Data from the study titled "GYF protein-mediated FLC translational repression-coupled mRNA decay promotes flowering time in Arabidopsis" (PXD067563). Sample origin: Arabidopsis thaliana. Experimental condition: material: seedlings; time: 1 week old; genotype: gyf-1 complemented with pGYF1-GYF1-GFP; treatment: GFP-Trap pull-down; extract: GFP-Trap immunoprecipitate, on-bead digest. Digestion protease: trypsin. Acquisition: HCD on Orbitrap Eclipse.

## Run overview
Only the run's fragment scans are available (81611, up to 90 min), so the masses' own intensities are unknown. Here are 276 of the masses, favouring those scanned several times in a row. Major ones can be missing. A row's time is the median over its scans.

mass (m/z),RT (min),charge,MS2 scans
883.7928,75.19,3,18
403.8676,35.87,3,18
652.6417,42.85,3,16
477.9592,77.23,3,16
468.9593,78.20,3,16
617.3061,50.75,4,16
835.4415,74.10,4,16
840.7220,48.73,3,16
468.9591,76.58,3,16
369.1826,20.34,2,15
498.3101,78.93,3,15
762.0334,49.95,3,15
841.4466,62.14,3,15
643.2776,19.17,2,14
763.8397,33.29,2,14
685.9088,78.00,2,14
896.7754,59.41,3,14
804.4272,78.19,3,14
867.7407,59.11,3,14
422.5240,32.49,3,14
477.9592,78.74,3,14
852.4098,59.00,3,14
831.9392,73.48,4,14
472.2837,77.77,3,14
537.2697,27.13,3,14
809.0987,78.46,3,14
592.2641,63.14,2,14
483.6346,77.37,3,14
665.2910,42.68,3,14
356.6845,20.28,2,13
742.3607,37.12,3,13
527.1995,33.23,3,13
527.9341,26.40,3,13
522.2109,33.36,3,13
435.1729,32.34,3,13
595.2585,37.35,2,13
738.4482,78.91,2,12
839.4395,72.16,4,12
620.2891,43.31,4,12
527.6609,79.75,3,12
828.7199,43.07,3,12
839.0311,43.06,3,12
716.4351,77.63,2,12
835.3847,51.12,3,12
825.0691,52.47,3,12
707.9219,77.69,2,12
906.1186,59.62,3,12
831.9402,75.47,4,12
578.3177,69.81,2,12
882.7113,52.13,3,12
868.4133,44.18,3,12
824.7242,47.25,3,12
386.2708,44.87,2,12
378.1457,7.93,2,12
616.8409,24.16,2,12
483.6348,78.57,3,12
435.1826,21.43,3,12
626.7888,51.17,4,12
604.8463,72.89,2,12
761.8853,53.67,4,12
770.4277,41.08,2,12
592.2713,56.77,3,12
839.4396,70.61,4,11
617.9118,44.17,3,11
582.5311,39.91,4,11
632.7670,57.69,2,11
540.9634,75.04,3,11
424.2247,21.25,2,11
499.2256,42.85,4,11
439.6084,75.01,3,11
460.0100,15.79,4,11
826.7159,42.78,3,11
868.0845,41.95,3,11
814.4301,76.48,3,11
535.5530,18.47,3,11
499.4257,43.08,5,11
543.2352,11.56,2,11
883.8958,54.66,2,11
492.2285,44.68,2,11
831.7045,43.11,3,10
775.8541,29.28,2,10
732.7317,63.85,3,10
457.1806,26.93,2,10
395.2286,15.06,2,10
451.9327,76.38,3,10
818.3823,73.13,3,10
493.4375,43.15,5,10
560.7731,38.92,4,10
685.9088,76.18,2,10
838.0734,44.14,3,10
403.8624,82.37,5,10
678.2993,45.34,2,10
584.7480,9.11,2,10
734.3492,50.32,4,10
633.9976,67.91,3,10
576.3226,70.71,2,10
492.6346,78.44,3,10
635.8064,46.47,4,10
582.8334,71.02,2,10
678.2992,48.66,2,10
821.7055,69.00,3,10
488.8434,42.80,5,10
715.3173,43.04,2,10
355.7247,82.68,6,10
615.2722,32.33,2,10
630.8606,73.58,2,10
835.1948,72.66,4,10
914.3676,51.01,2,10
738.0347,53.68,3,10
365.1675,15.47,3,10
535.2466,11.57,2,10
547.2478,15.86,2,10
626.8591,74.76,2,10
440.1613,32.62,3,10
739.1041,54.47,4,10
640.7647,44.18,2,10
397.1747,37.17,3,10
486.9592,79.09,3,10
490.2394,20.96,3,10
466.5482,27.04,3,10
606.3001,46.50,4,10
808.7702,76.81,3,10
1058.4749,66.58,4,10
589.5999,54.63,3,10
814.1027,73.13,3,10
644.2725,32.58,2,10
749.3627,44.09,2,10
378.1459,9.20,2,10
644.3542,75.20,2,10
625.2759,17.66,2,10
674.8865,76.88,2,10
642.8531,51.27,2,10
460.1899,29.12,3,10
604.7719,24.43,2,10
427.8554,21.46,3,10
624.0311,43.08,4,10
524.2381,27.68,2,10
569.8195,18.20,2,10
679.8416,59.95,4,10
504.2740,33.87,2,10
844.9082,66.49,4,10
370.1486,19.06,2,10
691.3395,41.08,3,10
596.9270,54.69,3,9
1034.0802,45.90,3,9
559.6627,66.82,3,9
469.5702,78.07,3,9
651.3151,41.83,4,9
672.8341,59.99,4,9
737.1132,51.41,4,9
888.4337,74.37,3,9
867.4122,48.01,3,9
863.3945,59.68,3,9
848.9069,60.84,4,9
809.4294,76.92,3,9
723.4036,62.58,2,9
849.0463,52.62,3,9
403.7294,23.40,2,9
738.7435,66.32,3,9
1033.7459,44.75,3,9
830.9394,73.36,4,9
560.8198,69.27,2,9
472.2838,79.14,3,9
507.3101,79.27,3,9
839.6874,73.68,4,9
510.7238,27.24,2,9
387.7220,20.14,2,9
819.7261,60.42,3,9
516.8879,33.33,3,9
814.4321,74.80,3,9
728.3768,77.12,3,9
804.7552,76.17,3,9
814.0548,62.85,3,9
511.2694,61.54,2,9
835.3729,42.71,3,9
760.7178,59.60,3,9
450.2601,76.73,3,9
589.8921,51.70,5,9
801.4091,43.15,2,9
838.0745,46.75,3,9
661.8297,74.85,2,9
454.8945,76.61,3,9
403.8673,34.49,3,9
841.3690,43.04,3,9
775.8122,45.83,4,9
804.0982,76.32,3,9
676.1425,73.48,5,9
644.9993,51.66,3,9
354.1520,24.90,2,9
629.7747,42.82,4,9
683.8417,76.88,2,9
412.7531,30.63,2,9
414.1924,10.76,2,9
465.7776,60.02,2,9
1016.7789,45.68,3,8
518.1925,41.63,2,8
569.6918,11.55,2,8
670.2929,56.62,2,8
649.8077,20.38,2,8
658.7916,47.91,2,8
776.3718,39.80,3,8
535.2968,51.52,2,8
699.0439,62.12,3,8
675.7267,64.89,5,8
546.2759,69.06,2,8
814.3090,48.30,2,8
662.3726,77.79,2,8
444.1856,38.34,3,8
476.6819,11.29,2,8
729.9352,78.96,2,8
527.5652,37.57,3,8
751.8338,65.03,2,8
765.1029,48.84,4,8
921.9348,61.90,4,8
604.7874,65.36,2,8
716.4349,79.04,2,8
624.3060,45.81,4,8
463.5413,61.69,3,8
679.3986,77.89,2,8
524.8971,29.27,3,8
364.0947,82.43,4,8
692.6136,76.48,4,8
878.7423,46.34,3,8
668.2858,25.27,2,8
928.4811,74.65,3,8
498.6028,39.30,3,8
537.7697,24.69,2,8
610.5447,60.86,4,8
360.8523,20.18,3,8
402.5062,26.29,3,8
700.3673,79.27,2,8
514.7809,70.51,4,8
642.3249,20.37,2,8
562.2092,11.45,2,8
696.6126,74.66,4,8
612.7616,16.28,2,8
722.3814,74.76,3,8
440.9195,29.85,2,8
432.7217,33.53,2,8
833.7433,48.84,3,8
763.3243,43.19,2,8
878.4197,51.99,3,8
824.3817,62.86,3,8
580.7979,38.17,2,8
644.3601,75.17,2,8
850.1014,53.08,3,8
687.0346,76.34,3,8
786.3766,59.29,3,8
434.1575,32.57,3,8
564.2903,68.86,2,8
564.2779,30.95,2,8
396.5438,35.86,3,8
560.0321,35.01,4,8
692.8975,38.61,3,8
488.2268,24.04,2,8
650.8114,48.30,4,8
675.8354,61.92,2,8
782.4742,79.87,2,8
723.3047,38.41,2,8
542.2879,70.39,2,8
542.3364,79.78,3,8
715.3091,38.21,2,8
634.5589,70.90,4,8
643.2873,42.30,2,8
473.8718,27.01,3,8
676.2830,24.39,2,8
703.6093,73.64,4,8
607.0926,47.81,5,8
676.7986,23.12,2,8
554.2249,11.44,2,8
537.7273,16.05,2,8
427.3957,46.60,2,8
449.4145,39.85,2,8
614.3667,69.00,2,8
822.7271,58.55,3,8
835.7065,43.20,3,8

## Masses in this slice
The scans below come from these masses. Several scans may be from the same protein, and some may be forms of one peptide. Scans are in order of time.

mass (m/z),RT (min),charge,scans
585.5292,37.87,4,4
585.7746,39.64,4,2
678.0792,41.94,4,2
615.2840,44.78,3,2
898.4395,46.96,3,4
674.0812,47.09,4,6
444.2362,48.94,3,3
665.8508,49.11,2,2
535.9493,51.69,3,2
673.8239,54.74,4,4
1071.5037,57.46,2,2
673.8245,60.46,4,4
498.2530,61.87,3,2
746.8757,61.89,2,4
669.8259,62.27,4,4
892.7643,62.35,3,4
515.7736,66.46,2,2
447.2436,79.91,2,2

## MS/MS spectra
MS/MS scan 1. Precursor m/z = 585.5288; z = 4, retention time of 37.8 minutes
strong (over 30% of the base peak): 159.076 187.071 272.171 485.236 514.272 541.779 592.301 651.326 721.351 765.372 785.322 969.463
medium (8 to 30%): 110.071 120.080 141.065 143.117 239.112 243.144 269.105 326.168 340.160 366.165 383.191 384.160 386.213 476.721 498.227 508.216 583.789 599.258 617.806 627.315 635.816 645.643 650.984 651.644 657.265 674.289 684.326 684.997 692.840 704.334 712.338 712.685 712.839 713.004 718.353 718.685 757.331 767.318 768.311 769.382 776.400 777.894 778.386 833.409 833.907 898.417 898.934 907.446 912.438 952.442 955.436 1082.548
Peak identities:
272.171: y2
386.213: y3
514.272: y4
651.326: y5
326.168: y5^2
765.372: y6
383.191: y6^2
912.438: y7
969.463: y8
485.236: y8^2
1082.548: y9
541.779: y9^2
592.301: y10^2
635.816: y11^2
692.840: y12^2
721.351: y13^2
777.894: y14^2
907.446: y16^2
650.984: y17^3
718.353: y19^3
187.071: b2
657.265: b6
785.322: b7
898.417: b8
955.436: b9
952.442: y8-NH3
476.721: y8-NH3^2
583.789: y10-NH3^2
684.326: y12-NH3^2
712.338: y13-H2O^2
712.839: y13-NH3^2
769.382: y14-NH3^2
833.409: y15-NH3^2
898.934: y16-NH3^2
508.216: b5-H2O
767.318: b7-H2O
384.160: b7-H2O^2
159.076: a2
757.331: a7
239.112: internal TH
269.105: internal HM
340.160: internal TTH
110.071: imm(H)
120.080: imm(F)
718.685: y19^3+i
833.907: y15-NH3^2+i
Putative peptide: DATTHMQIGNSTLGFNHQNPR [confident]
From: GYF domain-containing protein (At1g24300, F4I982)

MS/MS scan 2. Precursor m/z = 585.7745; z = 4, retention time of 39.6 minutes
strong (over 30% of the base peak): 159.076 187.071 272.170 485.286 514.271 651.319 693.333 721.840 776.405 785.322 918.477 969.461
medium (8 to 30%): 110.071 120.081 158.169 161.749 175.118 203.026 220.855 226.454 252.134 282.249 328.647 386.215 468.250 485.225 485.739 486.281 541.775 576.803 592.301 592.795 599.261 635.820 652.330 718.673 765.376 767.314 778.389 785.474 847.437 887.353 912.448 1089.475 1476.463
Relative to scan 1, the neutral mass is about 0.98 Da heavier. Recurring here: scan 1's y3, y4, y6, y7, y8, y9^2, y10^2 and y11^2. Shifted by that mass, divided by the ion's charge: that scan's y12^2 to 693.333, y13^2 to 721.840, y14^2 to 778.389, y17^3 to 651.319, y19^3 to 718.673.
Peak identities:
175.118: y1
272.170: y2
386.215: y3
514.271: y4
765.376: y6
912.448: y7
969.461: y8
541.775: y9^2
592.301: y10^2
635.820: y11^2
693.333: y12^2
721.840: y13^2
778.389: y14^2
651.319: y17^3
718.673: y19^3
187.071: b2
785.322: b7
767.314: b7-H2O
159.076: a2
110.071: imm(H)
120.081: imm(F)
Putative peptide: DATTHMQIGN(deam)STLGFNHQNPR [confident]
From: GYF domain-containing protein (At1g24300, F4I982)

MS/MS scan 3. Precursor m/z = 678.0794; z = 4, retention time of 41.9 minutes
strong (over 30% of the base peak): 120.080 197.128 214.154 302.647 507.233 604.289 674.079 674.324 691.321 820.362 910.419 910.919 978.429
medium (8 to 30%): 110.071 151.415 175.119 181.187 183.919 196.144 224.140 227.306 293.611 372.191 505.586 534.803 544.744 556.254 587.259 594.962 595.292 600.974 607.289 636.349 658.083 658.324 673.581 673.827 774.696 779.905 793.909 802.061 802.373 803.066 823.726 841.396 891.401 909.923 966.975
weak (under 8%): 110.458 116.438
Peak identities:
175.119: y1
507.233: y4
604.289: y5
302.647: y5^2
691.321: y6
820.362: y7
891.401: y8
978.429: y9
841.396: y15^2
909.923: y16^2
587.259: y5-NH3
544.744: y10-H2O^2
224.140: b2-H2O
372.191: b3-NH3
214.154: a2
673.581: precursor-H2O^4
673.827: precursor-NH3^4
110.071: imm(H)
120.080: imm(F)
674.079: precursor-NH3^4+i
674.324: precursor-NH3^4+2i
910.419: y16^2+i
910.919: y16^2+2i
Putative peptide: QLFM(ox)ELLHQRPGHQSAESPSMNR [fairly confident]
From: GYF domain-containing protein (At1g24300, F4I982)

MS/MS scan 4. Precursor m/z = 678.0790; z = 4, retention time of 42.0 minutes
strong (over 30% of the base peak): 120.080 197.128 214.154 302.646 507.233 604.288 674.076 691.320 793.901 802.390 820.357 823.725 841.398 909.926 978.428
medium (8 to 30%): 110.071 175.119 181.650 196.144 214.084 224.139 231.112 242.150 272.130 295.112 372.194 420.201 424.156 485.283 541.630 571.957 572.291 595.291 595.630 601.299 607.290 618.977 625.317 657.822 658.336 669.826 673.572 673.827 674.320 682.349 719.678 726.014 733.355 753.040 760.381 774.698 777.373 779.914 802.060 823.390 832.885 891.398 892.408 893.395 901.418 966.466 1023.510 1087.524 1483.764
Same precursor as scan 3 and at about the same time. Recurring here: scan 3's y5, y5^2, y6, y7, y8, y9, y15^2 and y16^2.
Peak identities:
175.119: y1
420.201: y3
507.233: y4
604.288: y5
302.646: y5^2
691.320: y6
820.357: y7
891.398: y8
978.428: y9
777.373: y14^2
841.398: y15^2
909.926: y16^2
966.466: y17^2
682.349: y18^3
1087.524: y19^2
823.390: y21^3
242.150: b2
832.885: y15-NH3^2
901.418: y16-NH3^2
224.139: b2-H2O
372.194: b3-NH3
601.299: b5-CH4SO
793.901: b13-NH3^2
214.154: a2
673.572: precursor-H2O^4
673.827: precursor-NH3^4
295.112: internal FM(ox)
424.156: internal FM(ox)E
110.071: imm(H)
120.080: imm(F)
674.076: precursor-NH3^4+i
823.725: y21^3+i
892.408: y8+i
Putative peptide: QLFM(ox)ELLHQRPGHQSAESPSMNR [confident]
From: GYF domain-containing protein (At1g24300, F4I982)

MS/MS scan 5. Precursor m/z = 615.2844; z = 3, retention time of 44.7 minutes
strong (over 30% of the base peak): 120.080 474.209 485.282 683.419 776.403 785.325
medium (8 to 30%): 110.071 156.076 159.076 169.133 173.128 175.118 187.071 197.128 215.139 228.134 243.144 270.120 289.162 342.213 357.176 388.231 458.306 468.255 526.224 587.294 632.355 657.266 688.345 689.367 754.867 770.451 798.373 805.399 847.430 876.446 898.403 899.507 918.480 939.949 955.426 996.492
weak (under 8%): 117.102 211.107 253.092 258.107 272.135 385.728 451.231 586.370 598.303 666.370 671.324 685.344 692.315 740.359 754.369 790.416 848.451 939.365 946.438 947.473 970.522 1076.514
Relative to scan 1, this peptide measures about 495.25 Da lighter. Shared peaks include scan 1's b2, b6, b7, b8 and b9. Moved by the same mass: that scan's y5 to 156.076 (y1 here), y6 to 270.120 (y2 here), y8 to 474.209 (y4 here), y9 to 587.294 (y5 here).
Peak identities:
156.076: y1
270.120: y2
474.209: y4
587.294: y5
688.345: y6
946.438: y9
187.071: b2
526.224: b5
657.266: b6
785.325: b7
898.403: b8
955.426: b9
253.092: y2-NH3
159.076: a2
110.071: imm(H)
120.080: imm(F)
Putative peptide: DATTHMQIGNSTLGFNH [confident]
From: GYF domain-containing protein (At1g24300, F4I982)

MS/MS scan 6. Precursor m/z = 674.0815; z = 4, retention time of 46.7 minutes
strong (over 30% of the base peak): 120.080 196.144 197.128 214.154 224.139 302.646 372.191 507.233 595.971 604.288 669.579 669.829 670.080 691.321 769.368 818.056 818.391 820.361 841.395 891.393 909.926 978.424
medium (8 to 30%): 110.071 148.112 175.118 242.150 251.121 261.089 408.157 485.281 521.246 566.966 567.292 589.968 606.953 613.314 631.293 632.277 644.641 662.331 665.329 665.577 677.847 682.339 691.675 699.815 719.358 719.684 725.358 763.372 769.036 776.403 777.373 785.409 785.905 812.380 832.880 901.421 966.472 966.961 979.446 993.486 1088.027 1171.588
Relative to scan 4, this peptide measures about 15.99 Da lighter. Recurring here: that scan's y7, y8, y9, y14^2, y15^2, y16^2, y17^2 and y18^3. Moved by the same mass, divided by the ion's charge: that scan's y21^3 to 818.056.
Peak identities:
175.118: y1
507.233: y4
604.288: y5
302.646: y5^2
691.321: y6
820.361: y7
891.393: y8
978.424: y9
777.373: y14^2
841.395: y15^2
909.926: y16^2
606.953: y16^3
966.472: y17^2
644.641: y17^3
682.339: y18^3
725.358: y19^3
769.036: y20^3
818.056: y21^3
242.150: b2
832.880: y15-NH3^2
901.421: y16-NH3^2
224.139: b2-H2O
372.191: b3-NH3
631.293: b5-H2O
632.277: b5-NH3
785.409: b13-H2O^2
785.905: b13-NH3^2
993.486: b17-NH3^2
214.154: a2
669.579: precursor-H2O^4
669.829: precursor-NH3^4
261.089: internal ME
408.157: internal FME
521.246: internal LFME
110.071: imm(H)
120.080: imm(F)
670.080: precursor-NH3^4+i
769.368: y20^3+i
818.391: y21^3+i
Putative peptide: QLFMELLHQRPGHQSAESPSMNR [confident]
From: GYF domain-containing protein (At1g24300, F4I982)

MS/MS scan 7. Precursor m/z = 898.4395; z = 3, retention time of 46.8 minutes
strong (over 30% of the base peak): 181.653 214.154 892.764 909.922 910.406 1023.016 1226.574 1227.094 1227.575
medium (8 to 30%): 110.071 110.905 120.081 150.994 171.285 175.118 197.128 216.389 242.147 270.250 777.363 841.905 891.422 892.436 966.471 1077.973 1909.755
The same neutral mass as scan 6, in a different charge state and at about the same time. The peaks in common include scan 6's b2, y1, y14^2, y16^2 and y17^2.
Peak identities:
175.118: y1
777.363: y14^2
909.922: y16^2
966.471: y17^2
1023.016: y18^2
1226.574: y21^2
242.147: b2
214.154: a2
892.436: precursor-H2O^3
892.764: precursor-NH3^3
110.071: imm(H)
120.081: imm(F)
Putative peptide: QLFMELLHQRPGHQSAESPSMNR [fairly confident]
From: GYF domain-containing protein (At1g24300, F4I982)

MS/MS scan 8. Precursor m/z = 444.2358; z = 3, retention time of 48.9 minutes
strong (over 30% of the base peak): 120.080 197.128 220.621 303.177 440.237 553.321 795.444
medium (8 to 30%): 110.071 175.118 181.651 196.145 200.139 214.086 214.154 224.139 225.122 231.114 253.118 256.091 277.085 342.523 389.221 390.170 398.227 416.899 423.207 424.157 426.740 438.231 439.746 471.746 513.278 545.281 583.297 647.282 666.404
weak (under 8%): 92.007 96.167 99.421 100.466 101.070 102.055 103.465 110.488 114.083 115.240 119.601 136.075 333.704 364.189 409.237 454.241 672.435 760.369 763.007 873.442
Compared with scan 4, the neutral mass is about 1378.60 Da lighter. The peaks in common include scan 4's y1. Shifted by that mass, divided by the ion's charge: scan 4's y16^2 to 220.621 (y3^2 here), y19^2 to 398.227 (y6^2 here).
Peak identities:
175.118: y1
303.177: y2
440.237: y3
220.621: y3^2
553.321: y4
666.404: y5
333.704: y5^2
795.444: y6
398.227: y6^2
471.746: y7^2
545.281: y8^2
389.221: b3
423.207: y3-NH3
439.746: y7-CH4SO^2
513.278: y8-CH4SO^2
224.139: b2-H2O
225.122: b2-NH3
647.282: b5-H2O
760.369: b6-H2O
873.442: b7-H2O
101.070: a1
214.154: a2
438.231: precursor-H2O^3
277.085: internal M(ox)E
390.170: internal M(ox)EL
102.055: imm(E)
110.071: imm(H)
120.080: imm(F)
Putative peptide: QLFM(ox)ELLHQR [confident]
From: GYF domain-containing protein (At1g24300, F4I982)

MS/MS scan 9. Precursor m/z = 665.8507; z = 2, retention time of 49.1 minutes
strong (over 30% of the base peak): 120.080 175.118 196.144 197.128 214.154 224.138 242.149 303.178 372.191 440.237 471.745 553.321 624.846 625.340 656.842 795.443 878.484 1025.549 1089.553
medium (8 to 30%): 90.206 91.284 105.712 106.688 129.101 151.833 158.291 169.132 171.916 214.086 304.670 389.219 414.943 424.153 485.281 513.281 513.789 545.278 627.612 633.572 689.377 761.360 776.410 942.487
The same neutral mass as scan 8, in a different charge state and at about the same time. The peaks in common include that scan's b3, y1, y2, y3, y4, y6, y7^2 and y8^2.
Peak identities:
175.118: y1
303.178: y2
440.237: y3
553.321: y4
795.443: y6
942.487: y7
471.745: y7^2
1089.553: y8
545.278: y8^2
242.149: b2
389.219: b3
878.484: y7-CH4SO
1025.549: y8-CH4SO
513.281: y8-CH4SO^2
224.138: b2-H2O
372.191: b3-NH3
761.360: b6-NH3
214.154: a2
656.842: precursor-H2O^2
424.153: internal FM(ox)E
120.080: imm(F)
Putative peptide: QLFM(ox)ELLHQR [confident]
From: GYF domain-containing protein (At1g24300, F4I982)

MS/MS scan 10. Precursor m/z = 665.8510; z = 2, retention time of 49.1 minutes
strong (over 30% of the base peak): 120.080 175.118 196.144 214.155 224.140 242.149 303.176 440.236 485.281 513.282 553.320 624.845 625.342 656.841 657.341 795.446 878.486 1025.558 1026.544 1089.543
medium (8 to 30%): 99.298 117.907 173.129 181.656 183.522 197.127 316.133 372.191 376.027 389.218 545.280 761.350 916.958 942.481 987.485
The same precursor as scan 9 and at about the same time. Recurring here: scan 9's y1, y2, y3, y4, y6, y7, y8 and y8^2.
Peak identities:
175.118: y1
303.176: y2
440.236: y3
553.320: y4
795.446: y6
942.481: y7
1089.543: y8
545.280: y8^2
242.149: b2
389.218: b3
878.486: y7-CH4SO
1025.558: y8-CH4SO
513.282: y8-CH4SO^2
224.140: b2-H2O
372.191: b3-NH3
761.350: b6-NH3
214.155: a2
656.841: precursor-H2O^2
657.341: precursor-NH3^2
120.080: imm(F)
Putative peptide: QLFM(ox)ELLHQR [confident]
From: GYF domain-containing protein (At1g24300, F4I982)

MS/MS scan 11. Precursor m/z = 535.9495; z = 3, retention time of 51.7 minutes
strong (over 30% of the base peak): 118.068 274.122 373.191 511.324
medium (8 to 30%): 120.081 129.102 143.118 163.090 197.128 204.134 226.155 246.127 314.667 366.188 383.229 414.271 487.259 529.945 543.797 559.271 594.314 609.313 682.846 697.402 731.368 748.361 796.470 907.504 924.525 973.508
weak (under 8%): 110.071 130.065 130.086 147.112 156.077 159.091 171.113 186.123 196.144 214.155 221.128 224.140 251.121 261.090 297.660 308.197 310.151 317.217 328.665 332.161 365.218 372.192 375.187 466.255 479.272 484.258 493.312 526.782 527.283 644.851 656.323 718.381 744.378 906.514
Compared with scan 7, this peptide measures about 1087.47 Da lighter. Shifted by that mass, divided by the ion's charge: that scan's y16^2 to 366.188 (y6^2 here), y18^2 to 479.272 (y8^2 here), y21^2 to 682.846 (y11^2 here).
Peak identities:
156.077: y1
310.151: y3
466.255: y4
594.314: y5
297.660: y5^2
731.368: y6
366.188: y6^2
479.272: y8^2
543.797: y9^2
609.313: y10^2
682.846: y11^2
224.140: b2-H2O
372.192: b3-NH3
744.378: b6-H2O
214.155: a2
529.945: precursor-H2O^3
487.259: internal MELL
110.071: imm(H)
120.081: imm(F)
Putative peptide: QLFMELLHQRPGH [confident]
From: GYF domain-containing protein (At1g24300, F4I982)

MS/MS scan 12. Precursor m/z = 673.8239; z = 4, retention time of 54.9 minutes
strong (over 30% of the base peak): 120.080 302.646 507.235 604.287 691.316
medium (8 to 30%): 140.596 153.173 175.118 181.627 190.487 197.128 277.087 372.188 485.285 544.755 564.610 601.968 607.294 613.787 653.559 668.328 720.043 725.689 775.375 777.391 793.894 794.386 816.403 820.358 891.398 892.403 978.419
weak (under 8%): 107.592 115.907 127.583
Against scan 4, the neutral mass is about 17.02 Da lighter. Shared peaks include scan 4's y1, y4, y5, y5^2, y6, y7, y8 and y9.
Peak identities:
175.118: y1
507.235: y4
604.287: y5
302.646: y5^2
691.316: y6
820.358: y7
891.398: y8
978.419: y9
372.188: b3
793.894: b13^2
197.128: a2
277.087: internal M(ox)E
120.080: imm(F)
Putative peptide: (pyro)-QLFM(ox)ELLHQRPGHQSAESPSMNR [leaning]; (pyro)-QLFMELLHQRP(ox)GHQSAESPSMNR [doubtful]
Too few site-determining ions to place the modification firmly.
From: GYF domain-containing protein (At1g24300, F4I982)

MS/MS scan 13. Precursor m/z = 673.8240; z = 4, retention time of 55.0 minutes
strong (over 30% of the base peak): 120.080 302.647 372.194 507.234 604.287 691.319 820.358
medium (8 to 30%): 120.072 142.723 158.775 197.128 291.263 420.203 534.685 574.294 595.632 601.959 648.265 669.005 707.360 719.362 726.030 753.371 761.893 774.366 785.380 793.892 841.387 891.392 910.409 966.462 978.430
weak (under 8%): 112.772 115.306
Compared with scan 4, this peptide measures about 17.02 Da lighter. Recurring here: scan 4's y5, y5^2, y6, y7, y8, y9, y15^2 and y17^2.
Peak identities:
420.203: y3
507.234: y4
604.287: y5
302.647: y5^2
691.319: y6
820.358: y7
891.392: y8
978.430: y9
841.387: y15^2
966.462: y17^2
774.366: y20^3
372.194: b3
648.265: b5
793.892: b13^2
785.380: b13-NH3^2
197.128: a2
120.080: imm(F)
Putative peptide: (pyro)-QLFM(ox)ELLHQRPGHQSAESPSMNR [confident]
From: GYF domain-containing protein (At1g24300, F4I982)

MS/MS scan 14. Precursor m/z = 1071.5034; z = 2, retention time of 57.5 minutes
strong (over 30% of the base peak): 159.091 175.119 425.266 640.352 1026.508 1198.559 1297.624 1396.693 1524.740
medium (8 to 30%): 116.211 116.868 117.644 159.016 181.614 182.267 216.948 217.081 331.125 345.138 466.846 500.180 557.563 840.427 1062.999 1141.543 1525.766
Peak identities:
175.119: y1
425.266: y3
640.352: y5
840.427: y7
1026.508: y8
1141.543: y9
1198.559: y10
1297.624: y11
1396.693: y12
1524.740: y13
1062.999: precursor-NH3^2
217.081: internal DT
331.125: internal SGAD
345.138: internal DTQ
159.091: imm(W)
Putative peptide: WSGADTQVVGDWAESQLHR [confident]
From: GYF domain-containing protein (At1g24300, F4I982)

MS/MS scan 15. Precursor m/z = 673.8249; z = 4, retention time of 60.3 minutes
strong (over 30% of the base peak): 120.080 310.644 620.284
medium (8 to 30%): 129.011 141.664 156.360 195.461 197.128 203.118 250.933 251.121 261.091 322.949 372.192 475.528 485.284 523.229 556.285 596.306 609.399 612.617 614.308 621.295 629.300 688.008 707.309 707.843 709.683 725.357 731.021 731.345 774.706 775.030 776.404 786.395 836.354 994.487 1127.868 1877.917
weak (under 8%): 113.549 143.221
Peak identities:
523.229: y4
620.284: y5
310.644: y5^2
707.309: y6
836.354: y7
372.192: b3
556.285: y5-CH4SO
197.128: a2
120.080: imm(F)
Putative peptide: (pyro)-QLFMELLHQRPGHQSAESPSM(ox)NR [tentative]
From: GYF domain-containing protein (At1g24300, F4I982), if the peptide is right

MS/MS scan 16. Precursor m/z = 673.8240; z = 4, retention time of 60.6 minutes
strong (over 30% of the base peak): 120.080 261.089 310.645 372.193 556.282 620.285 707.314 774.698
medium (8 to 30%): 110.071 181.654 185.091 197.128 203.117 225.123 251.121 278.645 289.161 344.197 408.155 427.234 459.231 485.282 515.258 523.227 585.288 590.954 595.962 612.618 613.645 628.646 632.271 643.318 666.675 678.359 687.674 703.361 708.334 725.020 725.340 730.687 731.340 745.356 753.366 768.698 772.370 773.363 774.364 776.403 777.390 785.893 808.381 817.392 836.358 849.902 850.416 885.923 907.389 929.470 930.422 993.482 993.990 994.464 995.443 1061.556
Peak identities:
289.161: y2
523.227: y4
620.285: y5
310.645: y5^2
707.314: y6
836.358: y7
907.389: y8
687.674: y18^3
730.687: y19^3
774.364: y20^3
225.123: b2
372.193: b3
632.271: b5
745.356: b6
785.893: b13^2
595.962: b15^3
993.482: b17^2
459.231: y4-CH4SO
556.282: y5-CH4SO
278.645: y5-CH4SO^2
643.318: y6-CH4SO
930.422: y9-CH4SO
777.390: b13-NH3^2
197.128: a2
344.197: a3
185.091: internal SP
261.089: internal ME
408.155: internal FME
110.071: imm(H)
120.080: imm(F)
774.698: y20^3+i
993.990: b17^2+i
Putative peptide: (pyro)-QLFMELLHQRPGHQSAESPSM(ox)NR [confident]
From: GYF domain-containing protein (At1g24300, F4I982)

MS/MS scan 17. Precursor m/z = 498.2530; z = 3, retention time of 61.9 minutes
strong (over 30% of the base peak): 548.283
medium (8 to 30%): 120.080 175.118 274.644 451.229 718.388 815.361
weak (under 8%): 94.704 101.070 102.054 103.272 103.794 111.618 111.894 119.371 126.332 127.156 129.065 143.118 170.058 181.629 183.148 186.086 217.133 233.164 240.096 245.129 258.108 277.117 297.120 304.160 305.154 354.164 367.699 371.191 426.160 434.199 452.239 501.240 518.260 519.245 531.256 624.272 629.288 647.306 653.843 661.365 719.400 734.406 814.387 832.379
Peak identities:
175.118: y1
304.160: y2
451.229: y3
548.283: y4
274.644: y4^2
661.365: y5
718.388: y6
258.108: b2
371.191: b3
518.260: b4
647.306: b5
832.379: b7
434.199: y3-NH3
531.256: y4-NH3
240.096: b2-H2O
354.164: b3-NH3
629.288: b5-H2O
815.361: b7-NH3
101.070: a1
186.086: internal QG
217.133: internal PF-CO
245.129: internal PF
277.117: internal FE
519.245: internal ELFE
102.054: imm(E)
120.080: imm(F)
Putative peptide: QELFEQGLPFER [confident]
From: GYF domain-containing protein (At1g24300, F4I982)

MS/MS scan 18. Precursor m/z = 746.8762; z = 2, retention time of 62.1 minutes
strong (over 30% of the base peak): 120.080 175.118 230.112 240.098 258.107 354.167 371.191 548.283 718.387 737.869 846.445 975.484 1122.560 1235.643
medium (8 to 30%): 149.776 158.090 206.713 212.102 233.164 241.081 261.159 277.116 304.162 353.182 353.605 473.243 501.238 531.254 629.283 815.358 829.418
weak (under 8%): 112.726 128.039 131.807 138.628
Same neutral mass as scan 17, at another charge and at about the same time. The peaks in common include scan 17's b2, b3, y1, y2, y4 and y6.
Peak identities:
175.118: y1
304.162: y2
548.283: y4
718.387: y6
846.445: y7
975.484: y8
1122.560: y9
1235.643: y10
258.107: b2
371.191: b3
158.090: y1-NH3
531.254: y4-NH3
829.418: y7-NH3
240.098: b2-H2O
241.081: b2-NH3
353.182: b3-H2O
354.167: b3-NH3
501.238: b4-NH3
629.283: b5-H2O
815.358: b7-NH3
230.112: a2
737.869: precursor-H2O^2
233.164: internal LF-CO
261.159: internal LF
277.116: internal FE
120.080: imm(F)
Putative peptide: QELFEQGLPFER [confident]
From: GYF domain-containing protein (At1g24300, F4I982)

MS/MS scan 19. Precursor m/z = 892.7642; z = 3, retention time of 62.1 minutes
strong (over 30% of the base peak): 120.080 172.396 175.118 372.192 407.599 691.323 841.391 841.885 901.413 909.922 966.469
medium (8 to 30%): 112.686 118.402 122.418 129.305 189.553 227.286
Compared with scan 13, the neutral mass is about 16.00 Da lighter. Shared peaks include scan 13's b3, y6, y15^2 and y17^2.
Peak identities:
175.118: y1
691.323: y6
841.391: y15^2
909.922: y16^2
966.469: y17^2
372.192: b3
901.413: y16-NH3^2
120.080: imm(F)
841.885: y15^2+i
Putative peptide: (pyro)-QLFMELLHQRPGHQSAESPSMNR [fairly confident]
From: GYF domain-containing protein (At1g24300, F4I982)

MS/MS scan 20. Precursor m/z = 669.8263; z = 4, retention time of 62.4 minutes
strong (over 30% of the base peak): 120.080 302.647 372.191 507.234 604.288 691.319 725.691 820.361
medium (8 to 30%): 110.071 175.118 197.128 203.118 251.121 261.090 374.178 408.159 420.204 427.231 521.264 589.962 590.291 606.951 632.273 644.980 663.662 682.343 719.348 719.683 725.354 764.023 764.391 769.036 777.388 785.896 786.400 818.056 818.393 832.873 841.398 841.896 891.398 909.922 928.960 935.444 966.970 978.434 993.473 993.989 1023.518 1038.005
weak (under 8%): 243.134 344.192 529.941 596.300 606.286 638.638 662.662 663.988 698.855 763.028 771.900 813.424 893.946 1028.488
The same neutral mass as scan 19, at another charge and at about the same time. The peaks in common include scan 19's b3, y1, y6, y15^2 and y16^2.
Peak identities:
175.118: y1
420.204: y3
507.234: y4
604.288: y5
302.647: y5^2
691.319: y6
820.361: y7
891.398: y8
978.434: y9
841.398: y15^2
909.922: y16^2
606.951: y16^3
682.343: y18^3
725.354: y19^3
769.036: y20^3
818.056: y21^3
372.191: b3
632.273: b5
427.231: b10^3
785.896: b13^2
928.960: b16^2
993.473: b17^2
662.662: b17^3
832.873: y15-NH3^2
777.388: b13-NH3^2
1028.488: b18-NH3^2
197.128: a2
344.192: a3
243.134: internal EL
261.090: internal ME
408.159: internal FME
110.071: imm(H)
120.080: imm(F)
725.691: y19^3+i
786.400: b13^2+i
818.393: y21^3+i
841.896: y15^2+i
Putative peptide: (pyro)-QLFMELLHQRPGHQSAESPSMNR [confident]
From: GYF domain-containing protein (At1g24300, F4I982)

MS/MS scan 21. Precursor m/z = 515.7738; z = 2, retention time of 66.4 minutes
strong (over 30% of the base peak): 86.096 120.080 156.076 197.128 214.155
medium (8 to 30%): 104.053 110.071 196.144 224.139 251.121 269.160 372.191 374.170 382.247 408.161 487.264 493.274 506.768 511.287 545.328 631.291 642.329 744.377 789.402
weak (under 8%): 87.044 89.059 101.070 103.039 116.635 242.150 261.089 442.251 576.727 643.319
Relative to scan 9, the neutral mass is about 300.15 Da lighter. Recurring here: that scan's b2. Moved by the same mass: scan 9's y7 to 642.329 (y5 here), y8 to 789.402 (y6 here).
Peak identities:
156.076: y1
269.160: y2
382.247: y3
511.287: y4
642.329: y5
789.402: y6
242.150: b2
493.274: y4-H2O
224.139: b2-H2O
372.191: b3-NH3
631.291: b5-H2O
744.377: b6-H2O
101.070: a1
214.155: a2
506.768: precursor-H2O^2
261.089: internal ME
408.161: internal FME
86.096: imm(L/I)
104.053: imm(M)
110.071: imm(H)
120.080: imm(F)
Putative peptide: QLFMELLH [confident]
From: GYF domain-containing protein (At1g24300, F4I982)

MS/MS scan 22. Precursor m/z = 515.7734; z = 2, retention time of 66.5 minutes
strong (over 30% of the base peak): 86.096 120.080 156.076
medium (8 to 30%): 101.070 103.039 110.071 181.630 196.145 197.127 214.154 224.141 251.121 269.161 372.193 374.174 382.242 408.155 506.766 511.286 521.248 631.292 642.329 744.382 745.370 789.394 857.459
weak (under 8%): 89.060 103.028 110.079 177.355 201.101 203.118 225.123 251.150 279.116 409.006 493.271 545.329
The same precursor as scan 21 and at about the same time. The peaks in common include scan 21's y1, y2, y3, y4, y5 and y6.
Peak identities:
156.076: y1
269.161: y2
382.242: y3
511.286: y4
642.329: y5
789.394: y6
251.150: y2-H2O
493.271: y4-H2O
224.141: b2-H2O
225.123: b2-NH3
372.193: b3-NH3
631.292: b5-H2O
744.382: b6-H2O
857.459: b7-H2O
101.070: a1
214.154: a2
506.766: precursor-H2O^2
251.121: internal FM-CO
279.116: internal FM
374.174: internal MEL
408.155: internal FME
86.096: imm(L/I)
110.071: imm(H)
120.080: imm(F)
Putative peptide: QLFMELLH [confident]
From: GYF domain-containing protein (At1g24300, F4I982)

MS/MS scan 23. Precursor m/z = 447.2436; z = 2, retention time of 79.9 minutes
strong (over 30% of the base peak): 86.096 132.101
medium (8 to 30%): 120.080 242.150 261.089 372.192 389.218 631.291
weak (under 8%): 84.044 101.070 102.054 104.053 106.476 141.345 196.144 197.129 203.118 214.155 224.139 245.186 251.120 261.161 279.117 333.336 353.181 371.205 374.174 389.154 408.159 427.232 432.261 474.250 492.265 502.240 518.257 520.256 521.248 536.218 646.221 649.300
Against scan 21, this peptide measures about 137.06 Da lighter. Recurring here: scan 21's b2. Moved by the same mass: scan 21's y2 to 132.101 (y1 here), y3 to 245.186 (y2 here).
Peak identities:
132.101: y1
245.186: y2
242.150: b2
389.218: b3
520.256: b4
649.300: b5
224.139: b2-H2O
371.205: b3-H2O
372.192: b3-NH3
631.291: b5-H2O
101.070: a1
214.155: a2
492.265: a4
251.120: internal FM-CO
261.089: internal ME
261.161: internal LF
279.117: internal FM
374.174: internal MEL
408.159: internal FME
84.044: imm(E-H2O)
86.096: imm(L/I)
102.054: imm(E)
104.053: imm(M)
120.080: imm(F)
Putative peptide: QLFMELL [fairly confident]
From: GYF domain-containing protein (At1g24300, F4I982)

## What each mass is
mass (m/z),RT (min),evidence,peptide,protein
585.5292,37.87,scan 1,DATTHMQIGNSTLGFNHQNPR,GYF domain-containing protein (F4I982)
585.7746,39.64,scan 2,DATTHMQIGN(deam)STLGFNHQNPR,GYF domain-containing protein (F4I982)
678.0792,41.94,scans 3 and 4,QLFM(ox)ELLHQRPGHQSAESPSMNR,GYF domain-containing protein (F4I982)
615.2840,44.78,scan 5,DATTHMQIGNSTLGFNH,GYF domain-containing protein (F4I982)
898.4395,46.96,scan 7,QLFMELLHQRPGHQSAESPSMNR,GYF domain-containing protein (F4I982)
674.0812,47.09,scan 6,QLFMELLHQRPGHQSAESPSMNR,GYF domain-containing protein (F4I982)
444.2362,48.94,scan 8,QLFM(ox)ELLHQR,GYF domain-containing protein (F4I982)
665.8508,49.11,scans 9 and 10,QLFM(ox)ELLHQR,GYF domain-containing protein (F4I982)
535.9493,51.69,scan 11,QLFMELLHQRPGH,GYF domain-containing protein (F4I982)
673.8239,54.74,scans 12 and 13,(pyro)-QLFM(ox)ELLHQRPGHQSAESPSMNR,GYF domain-containing protein (F4I982)
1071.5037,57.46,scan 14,WSGADTQVVGDWAESQLHR,GYF domain-containing protein (F4I982)
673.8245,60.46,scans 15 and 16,(pyro)-QLFMELLHQRPGHQSAESPSM(ox)NR,GYF domain-containing protein (F4I982)
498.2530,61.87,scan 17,QELFEQGLPFER,GYF domain-containing protein (F4I982)
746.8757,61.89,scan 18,QELFEQGLPFER,GYF domain-containing protein (F4I982)
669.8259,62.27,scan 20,(pyro)-QLFMELLHQRPGHQSAESPSMNR,GYF domain-containing protein (F4I982)
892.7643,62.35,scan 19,(pyro)-QLFMELLHQRPGHQSAESPSMNR,GYF domain-containing protein (F4I982)
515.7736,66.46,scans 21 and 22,QLFMELLH,GYF domain-containing protein (F4I982)
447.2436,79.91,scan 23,QLFMELL,GYF domain-containing protein (F4I982)

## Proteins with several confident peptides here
- Scans 1, 2, 3, 4, 5, 6, 7, 8, 9, 10, 11, 12, 13, 14, 16, 17, 18, 19, 20, 21, 22 and 23: 9 peptides of GYF domain-containing protein (At1g24300, F4I982). These scans cover residues 1039-1050, 1079-1099, 1117-1135 and 1171-1193 of its 1490 residues. Scan 15 may belong here too.